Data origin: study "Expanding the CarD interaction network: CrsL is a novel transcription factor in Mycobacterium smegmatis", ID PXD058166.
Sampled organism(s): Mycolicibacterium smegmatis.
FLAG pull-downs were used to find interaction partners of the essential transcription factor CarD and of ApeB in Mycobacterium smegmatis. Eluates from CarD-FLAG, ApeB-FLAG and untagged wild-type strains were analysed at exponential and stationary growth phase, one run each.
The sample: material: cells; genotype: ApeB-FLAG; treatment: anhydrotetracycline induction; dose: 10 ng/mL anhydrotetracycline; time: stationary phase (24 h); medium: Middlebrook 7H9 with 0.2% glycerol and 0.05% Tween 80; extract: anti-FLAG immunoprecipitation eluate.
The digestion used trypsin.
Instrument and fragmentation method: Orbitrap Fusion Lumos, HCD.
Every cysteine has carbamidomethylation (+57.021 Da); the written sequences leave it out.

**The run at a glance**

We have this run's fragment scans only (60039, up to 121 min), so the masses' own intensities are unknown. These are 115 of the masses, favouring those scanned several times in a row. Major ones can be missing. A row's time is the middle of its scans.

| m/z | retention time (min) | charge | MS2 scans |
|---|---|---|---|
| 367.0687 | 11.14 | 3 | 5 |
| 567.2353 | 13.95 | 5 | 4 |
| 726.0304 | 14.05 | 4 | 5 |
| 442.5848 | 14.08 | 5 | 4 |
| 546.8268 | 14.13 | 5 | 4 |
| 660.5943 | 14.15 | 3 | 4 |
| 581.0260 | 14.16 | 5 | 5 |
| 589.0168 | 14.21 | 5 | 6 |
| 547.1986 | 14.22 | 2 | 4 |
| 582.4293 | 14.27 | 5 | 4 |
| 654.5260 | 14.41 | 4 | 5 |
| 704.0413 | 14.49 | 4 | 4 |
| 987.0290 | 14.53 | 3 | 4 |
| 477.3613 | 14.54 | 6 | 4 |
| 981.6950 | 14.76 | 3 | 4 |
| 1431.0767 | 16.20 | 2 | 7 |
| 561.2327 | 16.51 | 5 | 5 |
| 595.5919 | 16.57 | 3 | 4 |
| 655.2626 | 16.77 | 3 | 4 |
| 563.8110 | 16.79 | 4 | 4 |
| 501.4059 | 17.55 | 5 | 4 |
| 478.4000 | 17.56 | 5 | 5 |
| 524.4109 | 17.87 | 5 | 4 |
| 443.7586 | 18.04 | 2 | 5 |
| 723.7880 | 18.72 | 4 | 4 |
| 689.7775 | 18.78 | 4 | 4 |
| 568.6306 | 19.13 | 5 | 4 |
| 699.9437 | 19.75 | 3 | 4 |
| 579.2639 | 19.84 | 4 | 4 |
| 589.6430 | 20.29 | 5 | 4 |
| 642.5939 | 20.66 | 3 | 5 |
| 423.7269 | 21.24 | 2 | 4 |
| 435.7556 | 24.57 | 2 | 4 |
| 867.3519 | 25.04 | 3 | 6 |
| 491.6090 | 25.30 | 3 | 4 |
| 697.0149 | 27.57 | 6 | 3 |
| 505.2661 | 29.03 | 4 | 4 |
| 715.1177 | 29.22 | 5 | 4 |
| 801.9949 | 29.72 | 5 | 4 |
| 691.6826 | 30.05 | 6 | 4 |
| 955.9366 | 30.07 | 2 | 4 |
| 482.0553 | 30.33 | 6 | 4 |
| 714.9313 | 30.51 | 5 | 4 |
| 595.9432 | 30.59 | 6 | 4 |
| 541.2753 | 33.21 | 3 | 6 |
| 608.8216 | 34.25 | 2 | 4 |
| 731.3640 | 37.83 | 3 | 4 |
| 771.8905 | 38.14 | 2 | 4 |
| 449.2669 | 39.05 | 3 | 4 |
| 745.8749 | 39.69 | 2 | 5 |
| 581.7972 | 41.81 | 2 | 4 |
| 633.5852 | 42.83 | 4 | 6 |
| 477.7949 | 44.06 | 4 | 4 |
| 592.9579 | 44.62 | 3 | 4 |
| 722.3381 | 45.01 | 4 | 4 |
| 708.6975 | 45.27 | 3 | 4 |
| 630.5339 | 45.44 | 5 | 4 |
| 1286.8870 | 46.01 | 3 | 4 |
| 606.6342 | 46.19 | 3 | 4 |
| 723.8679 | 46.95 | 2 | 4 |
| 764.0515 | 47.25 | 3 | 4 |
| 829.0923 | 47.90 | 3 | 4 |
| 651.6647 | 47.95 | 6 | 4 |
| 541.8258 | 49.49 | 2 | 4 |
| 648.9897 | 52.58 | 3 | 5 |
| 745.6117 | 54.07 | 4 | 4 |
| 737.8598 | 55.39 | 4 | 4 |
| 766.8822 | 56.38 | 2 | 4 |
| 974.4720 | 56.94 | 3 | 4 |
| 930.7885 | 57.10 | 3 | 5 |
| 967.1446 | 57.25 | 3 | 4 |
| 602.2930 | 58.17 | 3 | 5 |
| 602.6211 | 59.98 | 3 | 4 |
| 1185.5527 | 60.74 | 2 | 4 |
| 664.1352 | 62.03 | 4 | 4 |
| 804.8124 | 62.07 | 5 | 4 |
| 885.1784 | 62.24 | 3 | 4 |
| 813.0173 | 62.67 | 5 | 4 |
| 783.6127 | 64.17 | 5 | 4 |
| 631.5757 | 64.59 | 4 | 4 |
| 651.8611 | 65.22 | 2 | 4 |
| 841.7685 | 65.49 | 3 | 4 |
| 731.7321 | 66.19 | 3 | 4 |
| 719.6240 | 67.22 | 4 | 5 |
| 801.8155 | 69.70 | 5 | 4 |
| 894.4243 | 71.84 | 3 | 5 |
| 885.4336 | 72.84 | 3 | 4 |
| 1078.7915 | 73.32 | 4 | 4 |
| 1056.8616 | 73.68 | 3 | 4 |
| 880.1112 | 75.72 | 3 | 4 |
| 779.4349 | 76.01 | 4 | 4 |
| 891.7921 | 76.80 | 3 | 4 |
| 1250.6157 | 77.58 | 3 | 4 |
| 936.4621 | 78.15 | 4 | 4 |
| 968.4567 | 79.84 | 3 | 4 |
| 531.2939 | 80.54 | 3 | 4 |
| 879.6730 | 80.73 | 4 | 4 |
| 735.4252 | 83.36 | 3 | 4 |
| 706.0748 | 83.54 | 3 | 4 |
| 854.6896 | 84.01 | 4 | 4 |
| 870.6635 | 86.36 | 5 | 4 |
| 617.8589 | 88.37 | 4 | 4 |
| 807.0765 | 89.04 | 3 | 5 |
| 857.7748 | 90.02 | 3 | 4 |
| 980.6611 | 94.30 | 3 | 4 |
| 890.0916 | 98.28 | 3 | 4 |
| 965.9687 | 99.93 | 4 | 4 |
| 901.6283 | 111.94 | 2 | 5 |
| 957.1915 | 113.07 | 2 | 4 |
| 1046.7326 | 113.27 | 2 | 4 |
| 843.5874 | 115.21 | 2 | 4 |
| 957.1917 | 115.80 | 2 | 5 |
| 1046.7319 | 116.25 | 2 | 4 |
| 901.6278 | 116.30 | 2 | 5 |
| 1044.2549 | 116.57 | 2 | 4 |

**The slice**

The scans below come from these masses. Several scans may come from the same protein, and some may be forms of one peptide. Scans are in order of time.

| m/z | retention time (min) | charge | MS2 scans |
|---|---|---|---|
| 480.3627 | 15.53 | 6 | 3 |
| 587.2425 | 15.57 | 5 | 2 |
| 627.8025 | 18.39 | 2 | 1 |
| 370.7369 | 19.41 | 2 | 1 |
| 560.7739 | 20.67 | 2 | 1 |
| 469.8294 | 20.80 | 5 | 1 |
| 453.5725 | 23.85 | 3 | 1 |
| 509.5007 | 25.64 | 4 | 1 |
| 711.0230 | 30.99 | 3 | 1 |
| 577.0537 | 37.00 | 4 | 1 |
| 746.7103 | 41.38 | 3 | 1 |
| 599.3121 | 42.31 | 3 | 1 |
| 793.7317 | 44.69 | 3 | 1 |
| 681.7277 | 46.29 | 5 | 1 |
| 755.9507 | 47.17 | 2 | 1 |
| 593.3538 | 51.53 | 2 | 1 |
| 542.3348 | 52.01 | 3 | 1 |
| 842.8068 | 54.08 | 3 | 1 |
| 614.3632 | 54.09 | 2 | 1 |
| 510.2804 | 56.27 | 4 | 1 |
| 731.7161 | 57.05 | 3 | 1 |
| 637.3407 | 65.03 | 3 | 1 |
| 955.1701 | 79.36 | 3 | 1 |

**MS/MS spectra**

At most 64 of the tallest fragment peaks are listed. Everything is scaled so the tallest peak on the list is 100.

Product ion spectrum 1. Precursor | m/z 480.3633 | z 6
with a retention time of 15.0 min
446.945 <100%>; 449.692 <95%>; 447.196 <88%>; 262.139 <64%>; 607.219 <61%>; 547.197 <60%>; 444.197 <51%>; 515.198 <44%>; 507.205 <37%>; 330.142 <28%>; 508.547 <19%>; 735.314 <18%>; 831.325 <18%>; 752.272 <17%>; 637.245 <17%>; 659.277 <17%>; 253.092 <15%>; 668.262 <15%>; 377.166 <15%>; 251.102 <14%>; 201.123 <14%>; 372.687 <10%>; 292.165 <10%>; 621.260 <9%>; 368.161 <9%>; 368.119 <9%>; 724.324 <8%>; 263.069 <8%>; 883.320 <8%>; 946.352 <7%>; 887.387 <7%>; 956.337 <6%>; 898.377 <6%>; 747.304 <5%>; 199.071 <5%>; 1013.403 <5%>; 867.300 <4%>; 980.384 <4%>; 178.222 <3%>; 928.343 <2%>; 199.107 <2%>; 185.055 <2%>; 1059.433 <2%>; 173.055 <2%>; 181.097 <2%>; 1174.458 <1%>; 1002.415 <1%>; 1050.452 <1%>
Rank 1: no confident match

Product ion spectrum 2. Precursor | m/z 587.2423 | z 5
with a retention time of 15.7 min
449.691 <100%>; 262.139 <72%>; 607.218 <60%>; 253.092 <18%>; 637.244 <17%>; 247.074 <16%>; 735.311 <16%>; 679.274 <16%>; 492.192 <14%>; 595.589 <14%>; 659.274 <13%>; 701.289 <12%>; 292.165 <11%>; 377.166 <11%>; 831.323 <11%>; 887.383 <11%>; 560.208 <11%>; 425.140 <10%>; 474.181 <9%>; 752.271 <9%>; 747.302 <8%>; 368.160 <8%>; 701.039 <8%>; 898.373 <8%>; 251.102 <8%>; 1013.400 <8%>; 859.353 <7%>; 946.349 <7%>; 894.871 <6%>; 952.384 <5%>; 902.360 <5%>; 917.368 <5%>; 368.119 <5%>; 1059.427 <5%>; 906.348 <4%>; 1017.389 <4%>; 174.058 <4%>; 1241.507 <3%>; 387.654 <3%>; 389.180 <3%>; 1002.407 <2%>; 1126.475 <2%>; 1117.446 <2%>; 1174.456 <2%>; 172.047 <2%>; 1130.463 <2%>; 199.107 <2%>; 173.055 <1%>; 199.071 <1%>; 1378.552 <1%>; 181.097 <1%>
Rank 1: unassigned

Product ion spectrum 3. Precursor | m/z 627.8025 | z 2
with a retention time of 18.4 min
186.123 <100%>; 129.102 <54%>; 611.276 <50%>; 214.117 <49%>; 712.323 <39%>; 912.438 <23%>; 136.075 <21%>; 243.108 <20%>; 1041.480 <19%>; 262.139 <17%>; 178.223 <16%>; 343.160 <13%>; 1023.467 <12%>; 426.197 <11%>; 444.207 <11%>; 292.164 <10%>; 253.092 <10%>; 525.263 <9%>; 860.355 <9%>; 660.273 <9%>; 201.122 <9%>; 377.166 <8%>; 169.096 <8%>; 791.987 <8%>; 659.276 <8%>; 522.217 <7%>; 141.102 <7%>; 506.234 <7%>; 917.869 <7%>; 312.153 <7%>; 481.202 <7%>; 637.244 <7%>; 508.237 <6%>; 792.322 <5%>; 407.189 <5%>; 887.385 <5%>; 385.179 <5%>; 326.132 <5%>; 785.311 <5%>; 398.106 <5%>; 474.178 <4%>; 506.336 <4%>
Rank 1: NVETVTPEAAHS (prob. 99%)
From: Oligopeptide transport ATP-binding protein AppF (MSMEG_0639, A0QQ61)
Labelled peaks:
mz,ion
186.12,a2
201.12,internal-TV
214.12,b2
243.11,y2
326.13,b3-NH3
343.16,b3
385.18,y4
426.20,b4-H2O
444.21,b4
506.23,internal-PEAAH
525.26,b5-H2O
611.28,y6
712.32,y7
912.44,y9
1023.47,y10-H2O
1041.48,y10

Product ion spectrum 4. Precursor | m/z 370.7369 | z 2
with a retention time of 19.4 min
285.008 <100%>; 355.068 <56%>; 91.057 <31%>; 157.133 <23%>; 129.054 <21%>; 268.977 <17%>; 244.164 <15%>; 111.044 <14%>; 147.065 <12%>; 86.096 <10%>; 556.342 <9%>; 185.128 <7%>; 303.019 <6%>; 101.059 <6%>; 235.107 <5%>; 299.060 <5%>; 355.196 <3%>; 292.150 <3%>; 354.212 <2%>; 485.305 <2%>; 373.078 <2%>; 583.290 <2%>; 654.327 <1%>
Rank 1: ALALQPK (prob. 90%)
From: Oligopeptide transport ATP-binding protein AppF (MSMEG_0639, A0QQ61)
Labelled peaks:
mz,ion
86.10,imm L/I
157.13,a2
185.13,b2
244.16,y2
354.21,y3-H2O
355.20,y3-NH3
485.31,y4
556.34,y5

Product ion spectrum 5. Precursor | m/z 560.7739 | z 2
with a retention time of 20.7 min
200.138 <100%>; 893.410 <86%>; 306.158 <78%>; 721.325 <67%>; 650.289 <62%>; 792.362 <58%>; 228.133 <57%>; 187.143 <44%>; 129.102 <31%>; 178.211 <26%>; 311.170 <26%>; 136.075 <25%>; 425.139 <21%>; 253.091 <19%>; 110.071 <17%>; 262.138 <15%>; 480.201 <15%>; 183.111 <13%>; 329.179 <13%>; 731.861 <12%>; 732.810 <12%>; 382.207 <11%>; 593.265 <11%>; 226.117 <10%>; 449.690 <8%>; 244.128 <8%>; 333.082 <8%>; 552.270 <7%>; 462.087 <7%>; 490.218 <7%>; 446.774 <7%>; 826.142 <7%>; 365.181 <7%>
Rank 1: NLTAAGTADMR (prob. 99%)
From: Peptidase (MSMEI_0941, I7G2T3)
Labelled peaks:
mz,ion
200.14,a2
226.12,internal-TAA-H2O
228.13,b2
244.13,internal-TAA
306.16,y2
311.17,b3-H2O
329.18,b3
382.21,b4-H2O
593.27,y5
650.29,y6
721.33,y7
792.36,y8
893.41,y9

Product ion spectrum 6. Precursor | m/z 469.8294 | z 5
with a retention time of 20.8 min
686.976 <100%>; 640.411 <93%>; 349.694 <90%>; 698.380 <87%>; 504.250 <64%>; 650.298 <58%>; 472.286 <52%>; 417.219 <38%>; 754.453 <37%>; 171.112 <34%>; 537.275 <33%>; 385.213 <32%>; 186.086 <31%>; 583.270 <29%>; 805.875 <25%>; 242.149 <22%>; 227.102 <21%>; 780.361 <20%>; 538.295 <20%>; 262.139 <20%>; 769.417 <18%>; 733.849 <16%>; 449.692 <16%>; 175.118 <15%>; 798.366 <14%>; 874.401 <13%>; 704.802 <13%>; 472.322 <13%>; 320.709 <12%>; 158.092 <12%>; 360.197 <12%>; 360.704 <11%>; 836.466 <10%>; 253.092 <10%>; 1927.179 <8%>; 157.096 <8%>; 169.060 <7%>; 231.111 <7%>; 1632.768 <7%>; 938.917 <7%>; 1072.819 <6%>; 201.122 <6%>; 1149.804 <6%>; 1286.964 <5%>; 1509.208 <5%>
Rank 1: VGLQAEHYNRYPHEFSGGQR (prob. 90%)
From: Oligopeptide transport ATP-binding protein AppF (MSMEG_0639, A0QQ61)
Labelled peaks:
mz,ion
157.10,b2
158.09,y1-NH3
175.12,y1
360.20,y3
417.22,y4
504.25,y5
583.27,y14+++
780.36,y7
805.88,y13++
874.40,y14++
938.92,y15++

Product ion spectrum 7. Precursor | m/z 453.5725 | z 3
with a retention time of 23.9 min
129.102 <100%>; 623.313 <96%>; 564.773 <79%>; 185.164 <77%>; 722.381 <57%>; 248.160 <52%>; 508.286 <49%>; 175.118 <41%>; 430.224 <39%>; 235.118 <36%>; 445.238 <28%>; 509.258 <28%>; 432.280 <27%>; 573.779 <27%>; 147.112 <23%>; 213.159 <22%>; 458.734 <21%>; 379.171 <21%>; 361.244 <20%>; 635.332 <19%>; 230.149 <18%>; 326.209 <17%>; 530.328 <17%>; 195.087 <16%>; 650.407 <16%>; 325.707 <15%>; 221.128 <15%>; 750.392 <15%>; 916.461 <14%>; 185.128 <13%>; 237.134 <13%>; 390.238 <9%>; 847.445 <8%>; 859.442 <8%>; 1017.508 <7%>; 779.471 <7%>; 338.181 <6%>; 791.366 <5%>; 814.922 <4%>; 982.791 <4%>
Rank 1: IVETGHVDGLYR (prob. 99%)
From: Oligopeptide transport ATP-binding protein AppF (MSMEG_0639, A0QQ61)
Labelled peaks:
mz,ion
175.12,y1
185.16,a2
195.09,internal-GH
213.16,b2
237.13,internal-HV
338.18,y2
430.22,y7++
458.73,y8++
508.29,y4
509.26,y9++
564.77,y10-H2O++
573.78,y10++
623.31,y5
722.38,y6
859.44,y7
916.46,y8
1017.51,y9

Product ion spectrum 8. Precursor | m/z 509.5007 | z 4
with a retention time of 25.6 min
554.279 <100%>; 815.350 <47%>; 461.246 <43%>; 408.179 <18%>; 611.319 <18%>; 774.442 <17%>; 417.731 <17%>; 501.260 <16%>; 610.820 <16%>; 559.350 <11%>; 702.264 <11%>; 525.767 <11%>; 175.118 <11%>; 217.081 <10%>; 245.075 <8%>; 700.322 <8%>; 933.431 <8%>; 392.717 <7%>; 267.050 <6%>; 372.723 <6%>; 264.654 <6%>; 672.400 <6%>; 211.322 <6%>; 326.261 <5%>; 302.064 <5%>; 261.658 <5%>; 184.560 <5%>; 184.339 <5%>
Rank 1: LGRDEEDIGESPTSAFRR (prob. 90%)
From: Na+/H+ antiporter (MSMEG_0764, A0QQI2)
Labelled peaks:
mz,ion
175.12,y1
217.08,internal-ES
245.08,internal-DE
408.18,b7++
417.73,y7++
461.25,y8++
525.77,y9++
554.28,y10++
610.82,y11++
611.32,y11++ isotope
700.32,b6
815.35,b7

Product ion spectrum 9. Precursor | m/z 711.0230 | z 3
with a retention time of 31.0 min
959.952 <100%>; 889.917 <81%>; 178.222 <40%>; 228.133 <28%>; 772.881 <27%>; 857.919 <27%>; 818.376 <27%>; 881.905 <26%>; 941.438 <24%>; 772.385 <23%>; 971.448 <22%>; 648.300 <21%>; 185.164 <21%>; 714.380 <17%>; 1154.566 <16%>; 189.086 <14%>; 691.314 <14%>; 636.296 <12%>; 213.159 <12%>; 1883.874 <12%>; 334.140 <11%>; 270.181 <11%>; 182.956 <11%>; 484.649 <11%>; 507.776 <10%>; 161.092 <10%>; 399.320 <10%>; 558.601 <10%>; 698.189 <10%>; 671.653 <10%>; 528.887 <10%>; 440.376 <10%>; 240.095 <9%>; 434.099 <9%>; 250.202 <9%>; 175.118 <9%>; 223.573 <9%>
Rank 1: VIGVQTDVSDRAQCDALAGR (prob. 60%)
From: Short-chain dehydrogenase/reductase SDR (MSMEI_0763, I7FEB9), if the peptide is right
Labelled peaks:
mz,ion
175.12,y1
185.16,a2
213.16,b2
270.18,b3
881.91,y16++
959.95,y18++

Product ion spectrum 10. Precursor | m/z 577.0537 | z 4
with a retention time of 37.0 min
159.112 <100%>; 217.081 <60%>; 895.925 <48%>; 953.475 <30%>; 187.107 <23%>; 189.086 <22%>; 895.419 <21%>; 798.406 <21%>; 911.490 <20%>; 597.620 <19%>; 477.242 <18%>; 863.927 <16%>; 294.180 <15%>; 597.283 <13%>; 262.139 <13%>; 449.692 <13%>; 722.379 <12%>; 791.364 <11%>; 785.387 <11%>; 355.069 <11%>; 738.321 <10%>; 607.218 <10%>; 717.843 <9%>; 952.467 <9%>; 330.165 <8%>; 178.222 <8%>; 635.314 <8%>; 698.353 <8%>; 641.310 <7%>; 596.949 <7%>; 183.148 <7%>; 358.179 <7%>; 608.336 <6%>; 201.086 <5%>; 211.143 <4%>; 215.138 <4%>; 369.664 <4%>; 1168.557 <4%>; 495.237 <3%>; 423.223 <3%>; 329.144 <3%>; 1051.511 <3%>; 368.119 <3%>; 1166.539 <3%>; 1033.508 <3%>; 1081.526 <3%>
Rank 1: AAAERLDALLAEQPASAEVSHR (prob. 90%)
From: Na+/H+ antiporter (MSMEG_0764, A0QQI2)
Labelled peaks:
mz,ion
329.14,internal-AEQ
477.24,y9++
597.28,y11-NH3++
641.31,y12++
698.35,y6
785.39,y7
798.41,b8
911.49,b9
953.48,y9
1081.53,y10

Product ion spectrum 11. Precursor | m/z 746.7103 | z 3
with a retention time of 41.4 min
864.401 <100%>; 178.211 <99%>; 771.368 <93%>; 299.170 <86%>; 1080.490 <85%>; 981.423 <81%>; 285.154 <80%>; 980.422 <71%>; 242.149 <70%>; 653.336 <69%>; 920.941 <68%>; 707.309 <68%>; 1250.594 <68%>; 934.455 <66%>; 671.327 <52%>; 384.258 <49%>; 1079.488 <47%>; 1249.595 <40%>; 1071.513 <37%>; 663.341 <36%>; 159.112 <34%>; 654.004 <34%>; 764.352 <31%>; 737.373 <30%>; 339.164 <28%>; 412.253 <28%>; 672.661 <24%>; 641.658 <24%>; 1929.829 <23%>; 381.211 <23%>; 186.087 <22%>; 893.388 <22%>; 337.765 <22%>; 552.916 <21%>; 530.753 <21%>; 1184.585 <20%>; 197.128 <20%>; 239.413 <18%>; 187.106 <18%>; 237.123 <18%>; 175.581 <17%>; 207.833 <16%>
Rank 1: VGQIIGEPMELHGLSSGAETGR (prob. 90%)
From: Oligopeptide transport ATP-binding protein AppF (MSMEG_0639, A0QQ61)
Labelled peaks:
mz,ion
285.15,b3
299.17,internal-GQI
339.16,y7++
381.21,b4-NH3
412.25,internal-GQII
764.35,y8
771.37,y15++
864.40,y17++
920.94,y18++
934.46,y10
1071.51,y11

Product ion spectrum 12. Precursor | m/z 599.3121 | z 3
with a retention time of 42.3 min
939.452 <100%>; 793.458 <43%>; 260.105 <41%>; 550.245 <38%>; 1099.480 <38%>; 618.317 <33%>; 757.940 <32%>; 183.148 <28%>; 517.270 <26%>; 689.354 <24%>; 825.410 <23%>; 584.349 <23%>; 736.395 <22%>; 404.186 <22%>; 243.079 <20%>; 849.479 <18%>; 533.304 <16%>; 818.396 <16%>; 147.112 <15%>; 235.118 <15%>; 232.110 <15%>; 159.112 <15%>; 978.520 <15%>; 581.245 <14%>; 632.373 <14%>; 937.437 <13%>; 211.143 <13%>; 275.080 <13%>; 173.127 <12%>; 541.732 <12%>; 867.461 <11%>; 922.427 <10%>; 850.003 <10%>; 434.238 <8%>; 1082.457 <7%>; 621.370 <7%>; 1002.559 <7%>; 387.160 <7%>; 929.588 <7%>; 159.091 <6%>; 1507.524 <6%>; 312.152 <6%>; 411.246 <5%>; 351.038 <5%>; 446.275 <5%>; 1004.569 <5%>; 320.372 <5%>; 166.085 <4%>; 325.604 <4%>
Rank 1: TVLHGLDLEEATLNRD (prob. 99%)
From: Na+/H+ antiporter (MSMEG_0764, A0QQI2)
Labelled peaks:
mz,ion
173.13,a2
387.16,y3-NH3
404.19,y3
517.27,y4
618.32,y5
621.37,b6
689.35,y6
736.40,b7
818.40,y7
849.48,b8
978.52,b9

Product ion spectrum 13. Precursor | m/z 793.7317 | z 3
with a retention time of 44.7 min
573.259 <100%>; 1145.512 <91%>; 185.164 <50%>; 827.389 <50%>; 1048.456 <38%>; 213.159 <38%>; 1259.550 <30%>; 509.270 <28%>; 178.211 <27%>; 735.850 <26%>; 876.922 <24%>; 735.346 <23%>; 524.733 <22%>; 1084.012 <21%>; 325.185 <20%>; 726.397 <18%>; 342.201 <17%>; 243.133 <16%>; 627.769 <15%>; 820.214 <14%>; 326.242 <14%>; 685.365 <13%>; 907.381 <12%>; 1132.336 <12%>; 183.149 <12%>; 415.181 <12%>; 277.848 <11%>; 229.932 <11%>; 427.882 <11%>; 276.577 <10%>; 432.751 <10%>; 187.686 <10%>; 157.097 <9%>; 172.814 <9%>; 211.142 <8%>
Rank 1: LVLEGDVPSPINPPSGCSFHTR (prob. 90%)
From: Oligopeptide transport ATP-binding protein AppF (MSMEG_0639, A0QQ61)
Labelled peaks:
mz,ion
183.15,internal-PI-CO
185.16,a2
211.14,internal-PI
213.16,b2
243.13,internal-LE
325.19,internal-PIN
326.24,b3
342.20,internal-VLE
415.18,internal-LEGD
509.27,internal-PSPIN
524.73,y9++
573.26,y10++
726.40,b7
735.35,y13++
735.85,y13++ isotope
827.39,y15++
876.92,y16++
1048.46,y9
1084.01,y20++
1145.51,y10
1259.55,y11

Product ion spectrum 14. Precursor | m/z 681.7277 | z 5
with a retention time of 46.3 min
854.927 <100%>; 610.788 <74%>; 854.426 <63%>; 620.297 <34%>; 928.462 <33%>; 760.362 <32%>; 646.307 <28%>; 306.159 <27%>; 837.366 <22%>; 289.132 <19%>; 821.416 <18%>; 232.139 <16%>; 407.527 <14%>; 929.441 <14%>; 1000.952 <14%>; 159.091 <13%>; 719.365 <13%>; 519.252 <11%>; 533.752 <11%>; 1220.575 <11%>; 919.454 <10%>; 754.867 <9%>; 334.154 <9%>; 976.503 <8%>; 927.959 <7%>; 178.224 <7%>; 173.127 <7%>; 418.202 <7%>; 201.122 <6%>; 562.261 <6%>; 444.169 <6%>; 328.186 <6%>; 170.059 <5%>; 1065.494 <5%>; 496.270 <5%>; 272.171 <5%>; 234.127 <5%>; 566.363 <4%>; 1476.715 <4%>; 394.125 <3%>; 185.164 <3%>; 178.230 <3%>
Rank 1: CPWATEICKEETPALVDLAPGHAAACFHPR (prob. 90%)
From: Oligopeptide transport ATP-binding protein AppF (MSMEG_0639, A0QQ61)
Labelled peaks:
mz,ion
159.09,imm W
272.17,y2
328.19,internal-LVD
407.53,y11+++
444.17,b3
533.75,y9++
562.26,y10++
610.79,y11++
646.31,y12++
760.36,y14++
837.37,b14++
929.44,y8
1000.95,b17++
1220.58,y11
Apparently also in the isolation window: WFSLCRVDGVTVTTADGR (3+), giving y2 232.14, b2 334.15, y4 418.20, y5 519.25, y6 620.30, y7 719.37, y10 976.50

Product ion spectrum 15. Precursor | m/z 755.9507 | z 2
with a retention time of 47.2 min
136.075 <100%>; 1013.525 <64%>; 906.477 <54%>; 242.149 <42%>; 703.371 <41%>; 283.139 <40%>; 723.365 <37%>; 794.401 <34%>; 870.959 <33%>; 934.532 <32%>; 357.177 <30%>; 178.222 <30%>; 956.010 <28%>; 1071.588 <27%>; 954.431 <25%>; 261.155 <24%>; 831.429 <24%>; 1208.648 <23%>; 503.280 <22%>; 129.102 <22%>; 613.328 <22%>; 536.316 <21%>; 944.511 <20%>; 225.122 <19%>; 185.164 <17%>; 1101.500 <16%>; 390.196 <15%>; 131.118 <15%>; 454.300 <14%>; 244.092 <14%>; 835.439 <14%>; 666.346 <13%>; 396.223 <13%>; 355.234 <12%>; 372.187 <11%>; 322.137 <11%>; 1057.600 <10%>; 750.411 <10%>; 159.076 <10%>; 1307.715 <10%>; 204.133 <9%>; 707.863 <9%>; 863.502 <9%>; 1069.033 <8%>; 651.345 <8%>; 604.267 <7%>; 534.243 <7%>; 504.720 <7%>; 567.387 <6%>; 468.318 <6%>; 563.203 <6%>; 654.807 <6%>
Rank 1: VILQLIQPTSGSVR (prob. 90%)
From: Oligopeptide transport ATP-binding protein AppF (MSMEG_0639, A0QQ61)
Labelled peaks:
mz,ion
185.16,a2
454.30,b4
567.39,b5
703.37,y7
831.43,y8
944.51,y9
1057.60,y10
Apparently also in the isolation window: SAYPGQITSNM[Oxidation]FCAGYLEGGK (3+), giving b2 159.08, y2 204.13, y3 261.16, b3 322.14, y4 390.20, y5 503.28, b6 604.27, y6 666.35, y7 723.37, y8 794.40, y9 954.43, y10 1101.50

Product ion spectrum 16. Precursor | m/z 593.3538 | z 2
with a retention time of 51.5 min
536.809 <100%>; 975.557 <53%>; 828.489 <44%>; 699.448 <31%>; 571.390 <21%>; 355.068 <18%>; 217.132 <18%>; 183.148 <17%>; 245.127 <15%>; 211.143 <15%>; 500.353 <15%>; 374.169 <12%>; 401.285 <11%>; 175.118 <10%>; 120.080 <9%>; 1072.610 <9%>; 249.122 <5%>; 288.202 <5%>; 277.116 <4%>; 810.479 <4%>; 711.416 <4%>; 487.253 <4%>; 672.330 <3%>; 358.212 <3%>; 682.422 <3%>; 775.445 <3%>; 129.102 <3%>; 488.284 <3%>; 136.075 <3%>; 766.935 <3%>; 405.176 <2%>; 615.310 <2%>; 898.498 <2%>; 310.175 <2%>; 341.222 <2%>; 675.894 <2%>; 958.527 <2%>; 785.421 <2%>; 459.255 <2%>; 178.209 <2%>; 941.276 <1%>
Rank 1: LPFEQAVLLR (prob. 99%)
From: Peptidase (MSMEI_0941, I7G2T3)
Labelled peaks:
mz,ion
120.08,imm F
175.12,y1
183.15,a2
211.14,b2
217.13,internal-PF-CO
245.13,internal-PF
249.12,internal-FE-CO
277.12,internal-FE
288.20,y2
358.21,b3
374.17,internal-PFE
401.29,y3
405.18,internal-FEQ
459.26,a4
487.25,b4
488.28,y8++
500.35,y4
536.81,y9++
571.39,y5
615.31,b5
672.33,internal-PFEQAV
682.42,y6-NH3
699.45,y6
785.42,b7
810.48,y7-H2O
828.49,y7
898.50,b8
958.53,y8-NH3
975.56,y8
1072.61,y9

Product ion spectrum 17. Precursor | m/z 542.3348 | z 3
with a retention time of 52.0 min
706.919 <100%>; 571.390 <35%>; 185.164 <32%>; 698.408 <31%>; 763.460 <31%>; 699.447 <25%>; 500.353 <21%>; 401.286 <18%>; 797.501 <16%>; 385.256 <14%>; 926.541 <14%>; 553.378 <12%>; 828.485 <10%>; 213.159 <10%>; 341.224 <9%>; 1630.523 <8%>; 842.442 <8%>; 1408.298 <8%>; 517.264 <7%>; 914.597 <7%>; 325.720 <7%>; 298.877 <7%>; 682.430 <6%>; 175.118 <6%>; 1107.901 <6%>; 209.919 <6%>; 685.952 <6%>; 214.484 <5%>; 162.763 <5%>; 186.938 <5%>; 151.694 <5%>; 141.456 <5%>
Relative to scan 16, the neutral mass is about 439.29 Da heavier. Shared peaks include scan 16's y1, y3, y4, y5, y6 and y7. Shifted by that mass: scan 16's b3 to 797.50 (b7 here), b4 to 926.54 (b8 here).
Rank 1: VLARLPFEQAVLLR (prob. 99%)
From: Peptidase (MSMEI_0941, I7G2T3)
Labelled peaks:
mz,ion
175.12,y1
185.16,a2
213.16,b2
325.72,b6++
401.29,y3
500.35,y4
553.38,b5
571.39,y5
698.41,y12-NH3++
699.45,y6
706.92,y12++
763.46,y13++
797.50,b7
828.49,y7
926.54,b8

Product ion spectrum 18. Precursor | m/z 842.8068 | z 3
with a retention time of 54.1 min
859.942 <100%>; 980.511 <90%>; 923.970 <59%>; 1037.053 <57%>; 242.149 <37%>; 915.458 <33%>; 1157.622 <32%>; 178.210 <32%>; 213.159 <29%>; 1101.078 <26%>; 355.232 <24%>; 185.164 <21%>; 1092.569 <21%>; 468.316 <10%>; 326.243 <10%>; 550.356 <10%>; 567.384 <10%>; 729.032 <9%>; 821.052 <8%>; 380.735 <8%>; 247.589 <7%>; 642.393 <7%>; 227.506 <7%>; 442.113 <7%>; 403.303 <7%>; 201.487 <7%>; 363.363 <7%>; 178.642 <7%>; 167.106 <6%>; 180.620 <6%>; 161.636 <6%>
Rank 1: VILQLIQPTSGSVRFEGQELVGR (prob. 90%)
From: Oligopeptide transport ATP-binding protein AppF (MSMEG_0639, A0QQ61)
Labelled peaks:
mz,ion
185.16,a2
213.16,b2
242.15,internal-LQ
326.24,b3
355.23,internal-ILQ
468.32,internal-ILQL
550.36,b5-NH3
567.38,b5
859.94,y16++
915.46,y17-NH3++
923.97,y17++
980.51,y18++
1037.05,y19++
1092.57,y20-NH3++
1101.08,y20++
1157.62,y21++

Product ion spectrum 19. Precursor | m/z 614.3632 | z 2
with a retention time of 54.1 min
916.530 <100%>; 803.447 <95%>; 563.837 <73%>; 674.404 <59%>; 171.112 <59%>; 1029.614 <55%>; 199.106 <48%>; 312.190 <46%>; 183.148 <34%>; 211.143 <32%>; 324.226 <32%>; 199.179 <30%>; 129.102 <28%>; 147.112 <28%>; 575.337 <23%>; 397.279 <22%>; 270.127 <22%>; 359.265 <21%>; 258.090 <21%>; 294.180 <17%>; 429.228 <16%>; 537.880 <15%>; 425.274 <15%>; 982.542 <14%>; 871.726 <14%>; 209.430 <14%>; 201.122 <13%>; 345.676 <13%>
Rank 1: TPLLEVTDLVK (prob. 99%)
From: Oligopeptide transport ATP-binding protein AppF (MSMEG_0639, A0QQ61)
Labelled peaks:
mz,ion
129.10,y1-H2O
147.11,y1
171.11,a2
183.15,internal-PL-CO
199.11,b2
201.12,internal-VT
211.14,internal-PL
294.18,b3-H2O
312.19,b3
324.23,internal-PLL
359.27,y3
397.28,a4
425.27,b4
563.84,y10++
575.34,y5
674.40,y6
803.45,y7
916.53,y8
982.54,b9
1029.61,y9

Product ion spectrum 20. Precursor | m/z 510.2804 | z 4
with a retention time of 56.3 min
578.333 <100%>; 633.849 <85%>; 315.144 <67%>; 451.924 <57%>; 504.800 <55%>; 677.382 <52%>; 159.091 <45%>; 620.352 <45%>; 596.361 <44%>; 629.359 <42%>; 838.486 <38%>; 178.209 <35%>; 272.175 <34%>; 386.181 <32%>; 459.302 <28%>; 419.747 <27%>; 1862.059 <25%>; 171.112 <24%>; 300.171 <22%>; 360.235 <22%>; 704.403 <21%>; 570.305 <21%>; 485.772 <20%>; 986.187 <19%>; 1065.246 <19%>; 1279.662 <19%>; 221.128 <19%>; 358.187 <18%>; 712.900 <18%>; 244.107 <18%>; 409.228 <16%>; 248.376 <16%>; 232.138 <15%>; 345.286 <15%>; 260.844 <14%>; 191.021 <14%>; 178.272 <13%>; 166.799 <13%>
Rank 1: IWAGWAPTFGILEHVGRK (prob. 99%)
From: Peptidase (MSMEI_0941, I7G2T3)
Labelled peaks:
mz,ion
159.09,imm W
171.11,internal-GI
244.11,internal-GW
272.18,a2
300.17,b2
315.14,internal-WAG
360.24,y3
386.18,internal-AGWA
419.75,y7++
451.92,y12+++
459.30,y4
504.80,y9++
578.33,y10++
596.36,y5
677.38,y12++
712.90,y13++
838.49,y7

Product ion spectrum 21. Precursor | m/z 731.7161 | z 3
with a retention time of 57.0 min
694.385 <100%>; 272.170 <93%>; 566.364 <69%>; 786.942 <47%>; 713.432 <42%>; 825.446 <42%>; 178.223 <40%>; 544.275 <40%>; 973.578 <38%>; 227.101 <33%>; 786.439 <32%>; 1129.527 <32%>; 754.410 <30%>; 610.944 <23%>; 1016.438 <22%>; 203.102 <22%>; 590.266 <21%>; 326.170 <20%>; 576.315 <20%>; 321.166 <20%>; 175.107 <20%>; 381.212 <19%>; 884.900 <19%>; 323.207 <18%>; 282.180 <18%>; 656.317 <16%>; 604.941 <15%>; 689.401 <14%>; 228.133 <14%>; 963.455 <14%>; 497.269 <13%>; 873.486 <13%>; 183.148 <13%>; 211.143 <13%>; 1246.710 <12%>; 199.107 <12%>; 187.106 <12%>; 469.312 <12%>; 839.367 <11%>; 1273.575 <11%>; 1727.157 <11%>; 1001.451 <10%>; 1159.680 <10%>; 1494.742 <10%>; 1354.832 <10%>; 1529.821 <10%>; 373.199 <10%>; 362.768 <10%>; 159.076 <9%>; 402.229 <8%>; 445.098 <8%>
Rank 1: TPFHPYSDALLSAVPIPDPR (prob. 80%)
From: Oligopeptide transport ATP-binding protein AppF (MSMEG_0639, A0QQ61), if the peptide is right
Labelled peaks:
mz,ion
199.11,b2
272.17,y2
326.17,internal-IPD
656.32,b12-H2O++
694.39,y6
1016.44,b9
1129.53,b10
1159.68,y11-H2O

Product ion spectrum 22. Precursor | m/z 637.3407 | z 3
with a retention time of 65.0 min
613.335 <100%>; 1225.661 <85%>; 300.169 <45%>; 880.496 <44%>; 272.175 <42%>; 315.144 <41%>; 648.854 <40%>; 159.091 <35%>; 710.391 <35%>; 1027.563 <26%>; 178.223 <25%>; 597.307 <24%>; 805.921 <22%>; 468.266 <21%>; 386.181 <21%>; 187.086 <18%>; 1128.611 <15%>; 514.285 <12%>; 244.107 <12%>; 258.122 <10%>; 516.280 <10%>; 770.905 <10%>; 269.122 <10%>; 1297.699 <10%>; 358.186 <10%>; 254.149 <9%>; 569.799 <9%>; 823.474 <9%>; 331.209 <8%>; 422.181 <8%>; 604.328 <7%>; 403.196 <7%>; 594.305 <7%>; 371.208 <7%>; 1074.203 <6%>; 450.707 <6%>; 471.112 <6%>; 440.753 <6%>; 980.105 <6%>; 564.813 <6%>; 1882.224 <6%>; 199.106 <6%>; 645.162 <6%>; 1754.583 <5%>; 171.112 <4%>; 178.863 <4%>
Against scan 20, this peptide measures about 128.09 Da lighter. Shared peaks include that scan's b2. Shifted by that mass, divided by the ion's charge: scan 20's y4 to 331.21 (y3 here), y5 to 468.27 (y4 here), y7 to 710.39 (y6 here), y9++ to 440.75 (y8++ here), y10++ to 514.29 (y9++ here).
Rank 1: IWAGWAPTFGILEHVGR (prob. 99%)
From: Peptidase (MSMEI_0941, I7G2T3)
Labelled peaks:
mz,ion
159.09,imm W
171.11,internal-GI
199.11,internal-PT
244.11,internal-GW
258.12,internal-WA
272.18,a2
300.17,b2
315.14,internal-WAG
331.21,y3
371.21,b3
386.18,internal-AGWA
403.20,internal-PTFG
440.75,y8++
468.27,y4
514.29,y9++
516.28,internal-PTFGI
564.81,y10++
597.31,y5
604.33,y11-H2O++
613.34,y11++
648.85,y12++
710.39,y6
805.92,y15++
823.47,y7
880.50,y8
1027.56,y9
1128.61,y10
1225.66,y11

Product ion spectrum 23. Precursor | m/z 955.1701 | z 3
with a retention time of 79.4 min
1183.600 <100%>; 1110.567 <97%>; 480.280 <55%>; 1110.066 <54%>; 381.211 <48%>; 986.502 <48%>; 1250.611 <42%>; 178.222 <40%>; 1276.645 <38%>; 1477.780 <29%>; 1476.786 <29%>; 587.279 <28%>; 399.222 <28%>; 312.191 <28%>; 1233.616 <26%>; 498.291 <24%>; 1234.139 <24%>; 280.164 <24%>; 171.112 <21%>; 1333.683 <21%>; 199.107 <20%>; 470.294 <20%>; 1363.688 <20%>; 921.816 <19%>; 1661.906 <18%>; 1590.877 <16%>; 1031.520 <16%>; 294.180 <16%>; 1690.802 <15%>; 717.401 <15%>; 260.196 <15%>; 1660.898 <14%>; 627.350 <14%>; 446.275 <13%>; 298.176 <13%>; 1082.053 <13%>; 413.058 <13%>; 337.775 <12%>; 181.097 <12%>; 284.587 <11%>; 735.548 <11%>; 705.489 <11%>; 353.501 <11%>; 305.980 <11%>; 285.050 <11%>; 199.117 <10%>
Rank 1: TPLSVFGTDEGVAILLTYGPDRDWLK (prob. 99%)
From: Peptidase (MSMEI_0941, I7G2T3)
Labelled peaks:
mz,ion
171.11,a2
181.10,b2-H2O
199.11,b2
260.20,y2
280.16,internal-PLS-H2O
294.18,b3-H2O
298.18,internal-PLS
312.19,b3
381.21,b4-H2O
399.22,b4
446.28,y3
470.29,a5
480.28,b5-H2O
498.29,b5
627.35,b6-H2O
717.40,y5
986.50,y8
1110.07,y20++
1110.57,y20++ isotope
1183.60,y21++
1250.61,y10
1276.65,y23++
1363.69,y11
1476.79,y12
1477.78,y12 isotope
1660.90,y14
1661.91,y14 isotope

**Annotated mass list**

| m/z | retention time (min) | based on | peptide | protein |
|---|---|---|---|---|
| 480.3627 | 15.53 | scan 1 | unknown | - |
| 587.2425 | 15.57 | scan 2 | unknown | - |
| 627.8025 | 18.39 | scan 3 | NVETVTPEAAHS | Oligopeptide transport ATP-binding protein AppF (A0QQ61) |
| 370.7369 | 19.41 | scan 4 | ALALQPK | Oligopeptide transport ATP-binding protein AppF (A0QQ61) |
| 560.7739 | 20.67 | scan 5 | NLTAAGTADMR | Peptidase (I7G2T3) |
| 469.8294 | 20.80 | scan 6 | VGLQAEHYNRYPHEFSGGQR | Oligopeptide transport ATP-binding protein AppF (A0QQ61) |
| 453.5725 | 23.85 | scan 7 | IVETGHVDGLYR | Oligopeptide transport ATP-binding protein AppF (A0QQ61) |
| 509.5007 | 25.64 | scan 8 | LGRDEEDIGESPTSAFRR | Na+/H+ antiporter (A0QQI2) |
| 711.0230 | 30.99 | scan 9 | VIGVQTDVSDRAQCDALAGR (uncertain) | Short-chain dehydrogenase/reductase SDR (I7FEB9), if the peptide is right |
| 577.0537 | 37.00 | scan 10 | AAAERLDALLAEQPASAEVSHR | Na+/H+ antiporter (A0QQI2) |
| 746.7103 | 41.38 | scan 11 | VGQIIGEPMELHGLSSGAETGR | Oligopeptide transport ATP-binding protein AppF (A0QQ61) |
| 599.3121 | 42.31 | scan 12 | TVLHGLDLEEATLNRD | Na+/H+ antiporter (A0QQI2) |
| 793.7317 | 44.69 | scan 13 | LVLEGDVPSPINPPSGCSFHTR | Oligopeptide transport ATP-binding protein AppF (A0QQ61) |
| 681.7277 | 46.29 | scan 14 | CPWATEICKEETPALVDLAPGHAAACFHPR | Oligopeptide transport ATP-binding protein AppF (A0QQ61) |
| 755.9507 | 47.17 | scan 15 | VILQLIQPTSGSVR | Oligopeptide transport ATP-binding protein AppF (A0QQ61) |
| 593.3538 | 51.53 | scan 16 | LPFEQAVLLR | Peptidase (I7G2T3) |
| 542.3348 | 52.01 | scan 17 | VLARLPFEQAVLLR | Peptidase (I7G2T3) |
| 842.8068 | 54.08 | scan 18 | VILQLIQPTSGSVRFEGQELVGR | Oligopeptide transport ATP-binding protein AppF (A0QQ61) |
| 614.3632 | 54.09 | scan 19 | TPLLEVTDLVK | Oligopeptide transport ATP-binding protein AppF (A0QQ61) |
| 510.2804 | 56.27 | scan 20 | IWAGWAPTFGILEHVGRK | Peptidase (I7G2T3) |
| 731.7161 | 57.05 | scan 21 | TPFHPYSDALLSAVPIPDPR (uncertain) | Oligopeptide transport ATP-binding protein AppF (A0QQ61), if the peptide is right |
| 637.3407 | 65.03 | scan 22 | IWAGWAPTFGILEHVGR | Peptidase (I7G2T3) |
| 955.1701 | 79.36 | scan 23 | TPLSVFGTDEGVAILLTYGPDRDWLK | Peptidase (I7G2T3) |

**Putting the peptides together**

- Scans 3, 4, 6, 7, 11, 13, 14, 15, 18 and 19: 10 peptides of Oligopeptide transport ATP-binding protein AppF (MSMEG_0639, A0QQ61). These scans cover residues 2-12, 61-83, 112-133, 142-161, 169-175, 234-245 and 273-336 of its 336 residues. Scan 21 may belong here too.
- Scans 5, 16, 17, 20, 22 and 23: 6 peptides of Peptidase (MSMEI_0941, I7G2T3). These scans cover residues 21-38, 45-81 and 111-124 of its 126 residues.
- Scans 8, 10 and 12: 3 peptides of Na+/H+ antiporter (MSMEG_0764, A0QQI2). These scans cover residues 425-446, 466-483 and 512-527 of its 527 residues.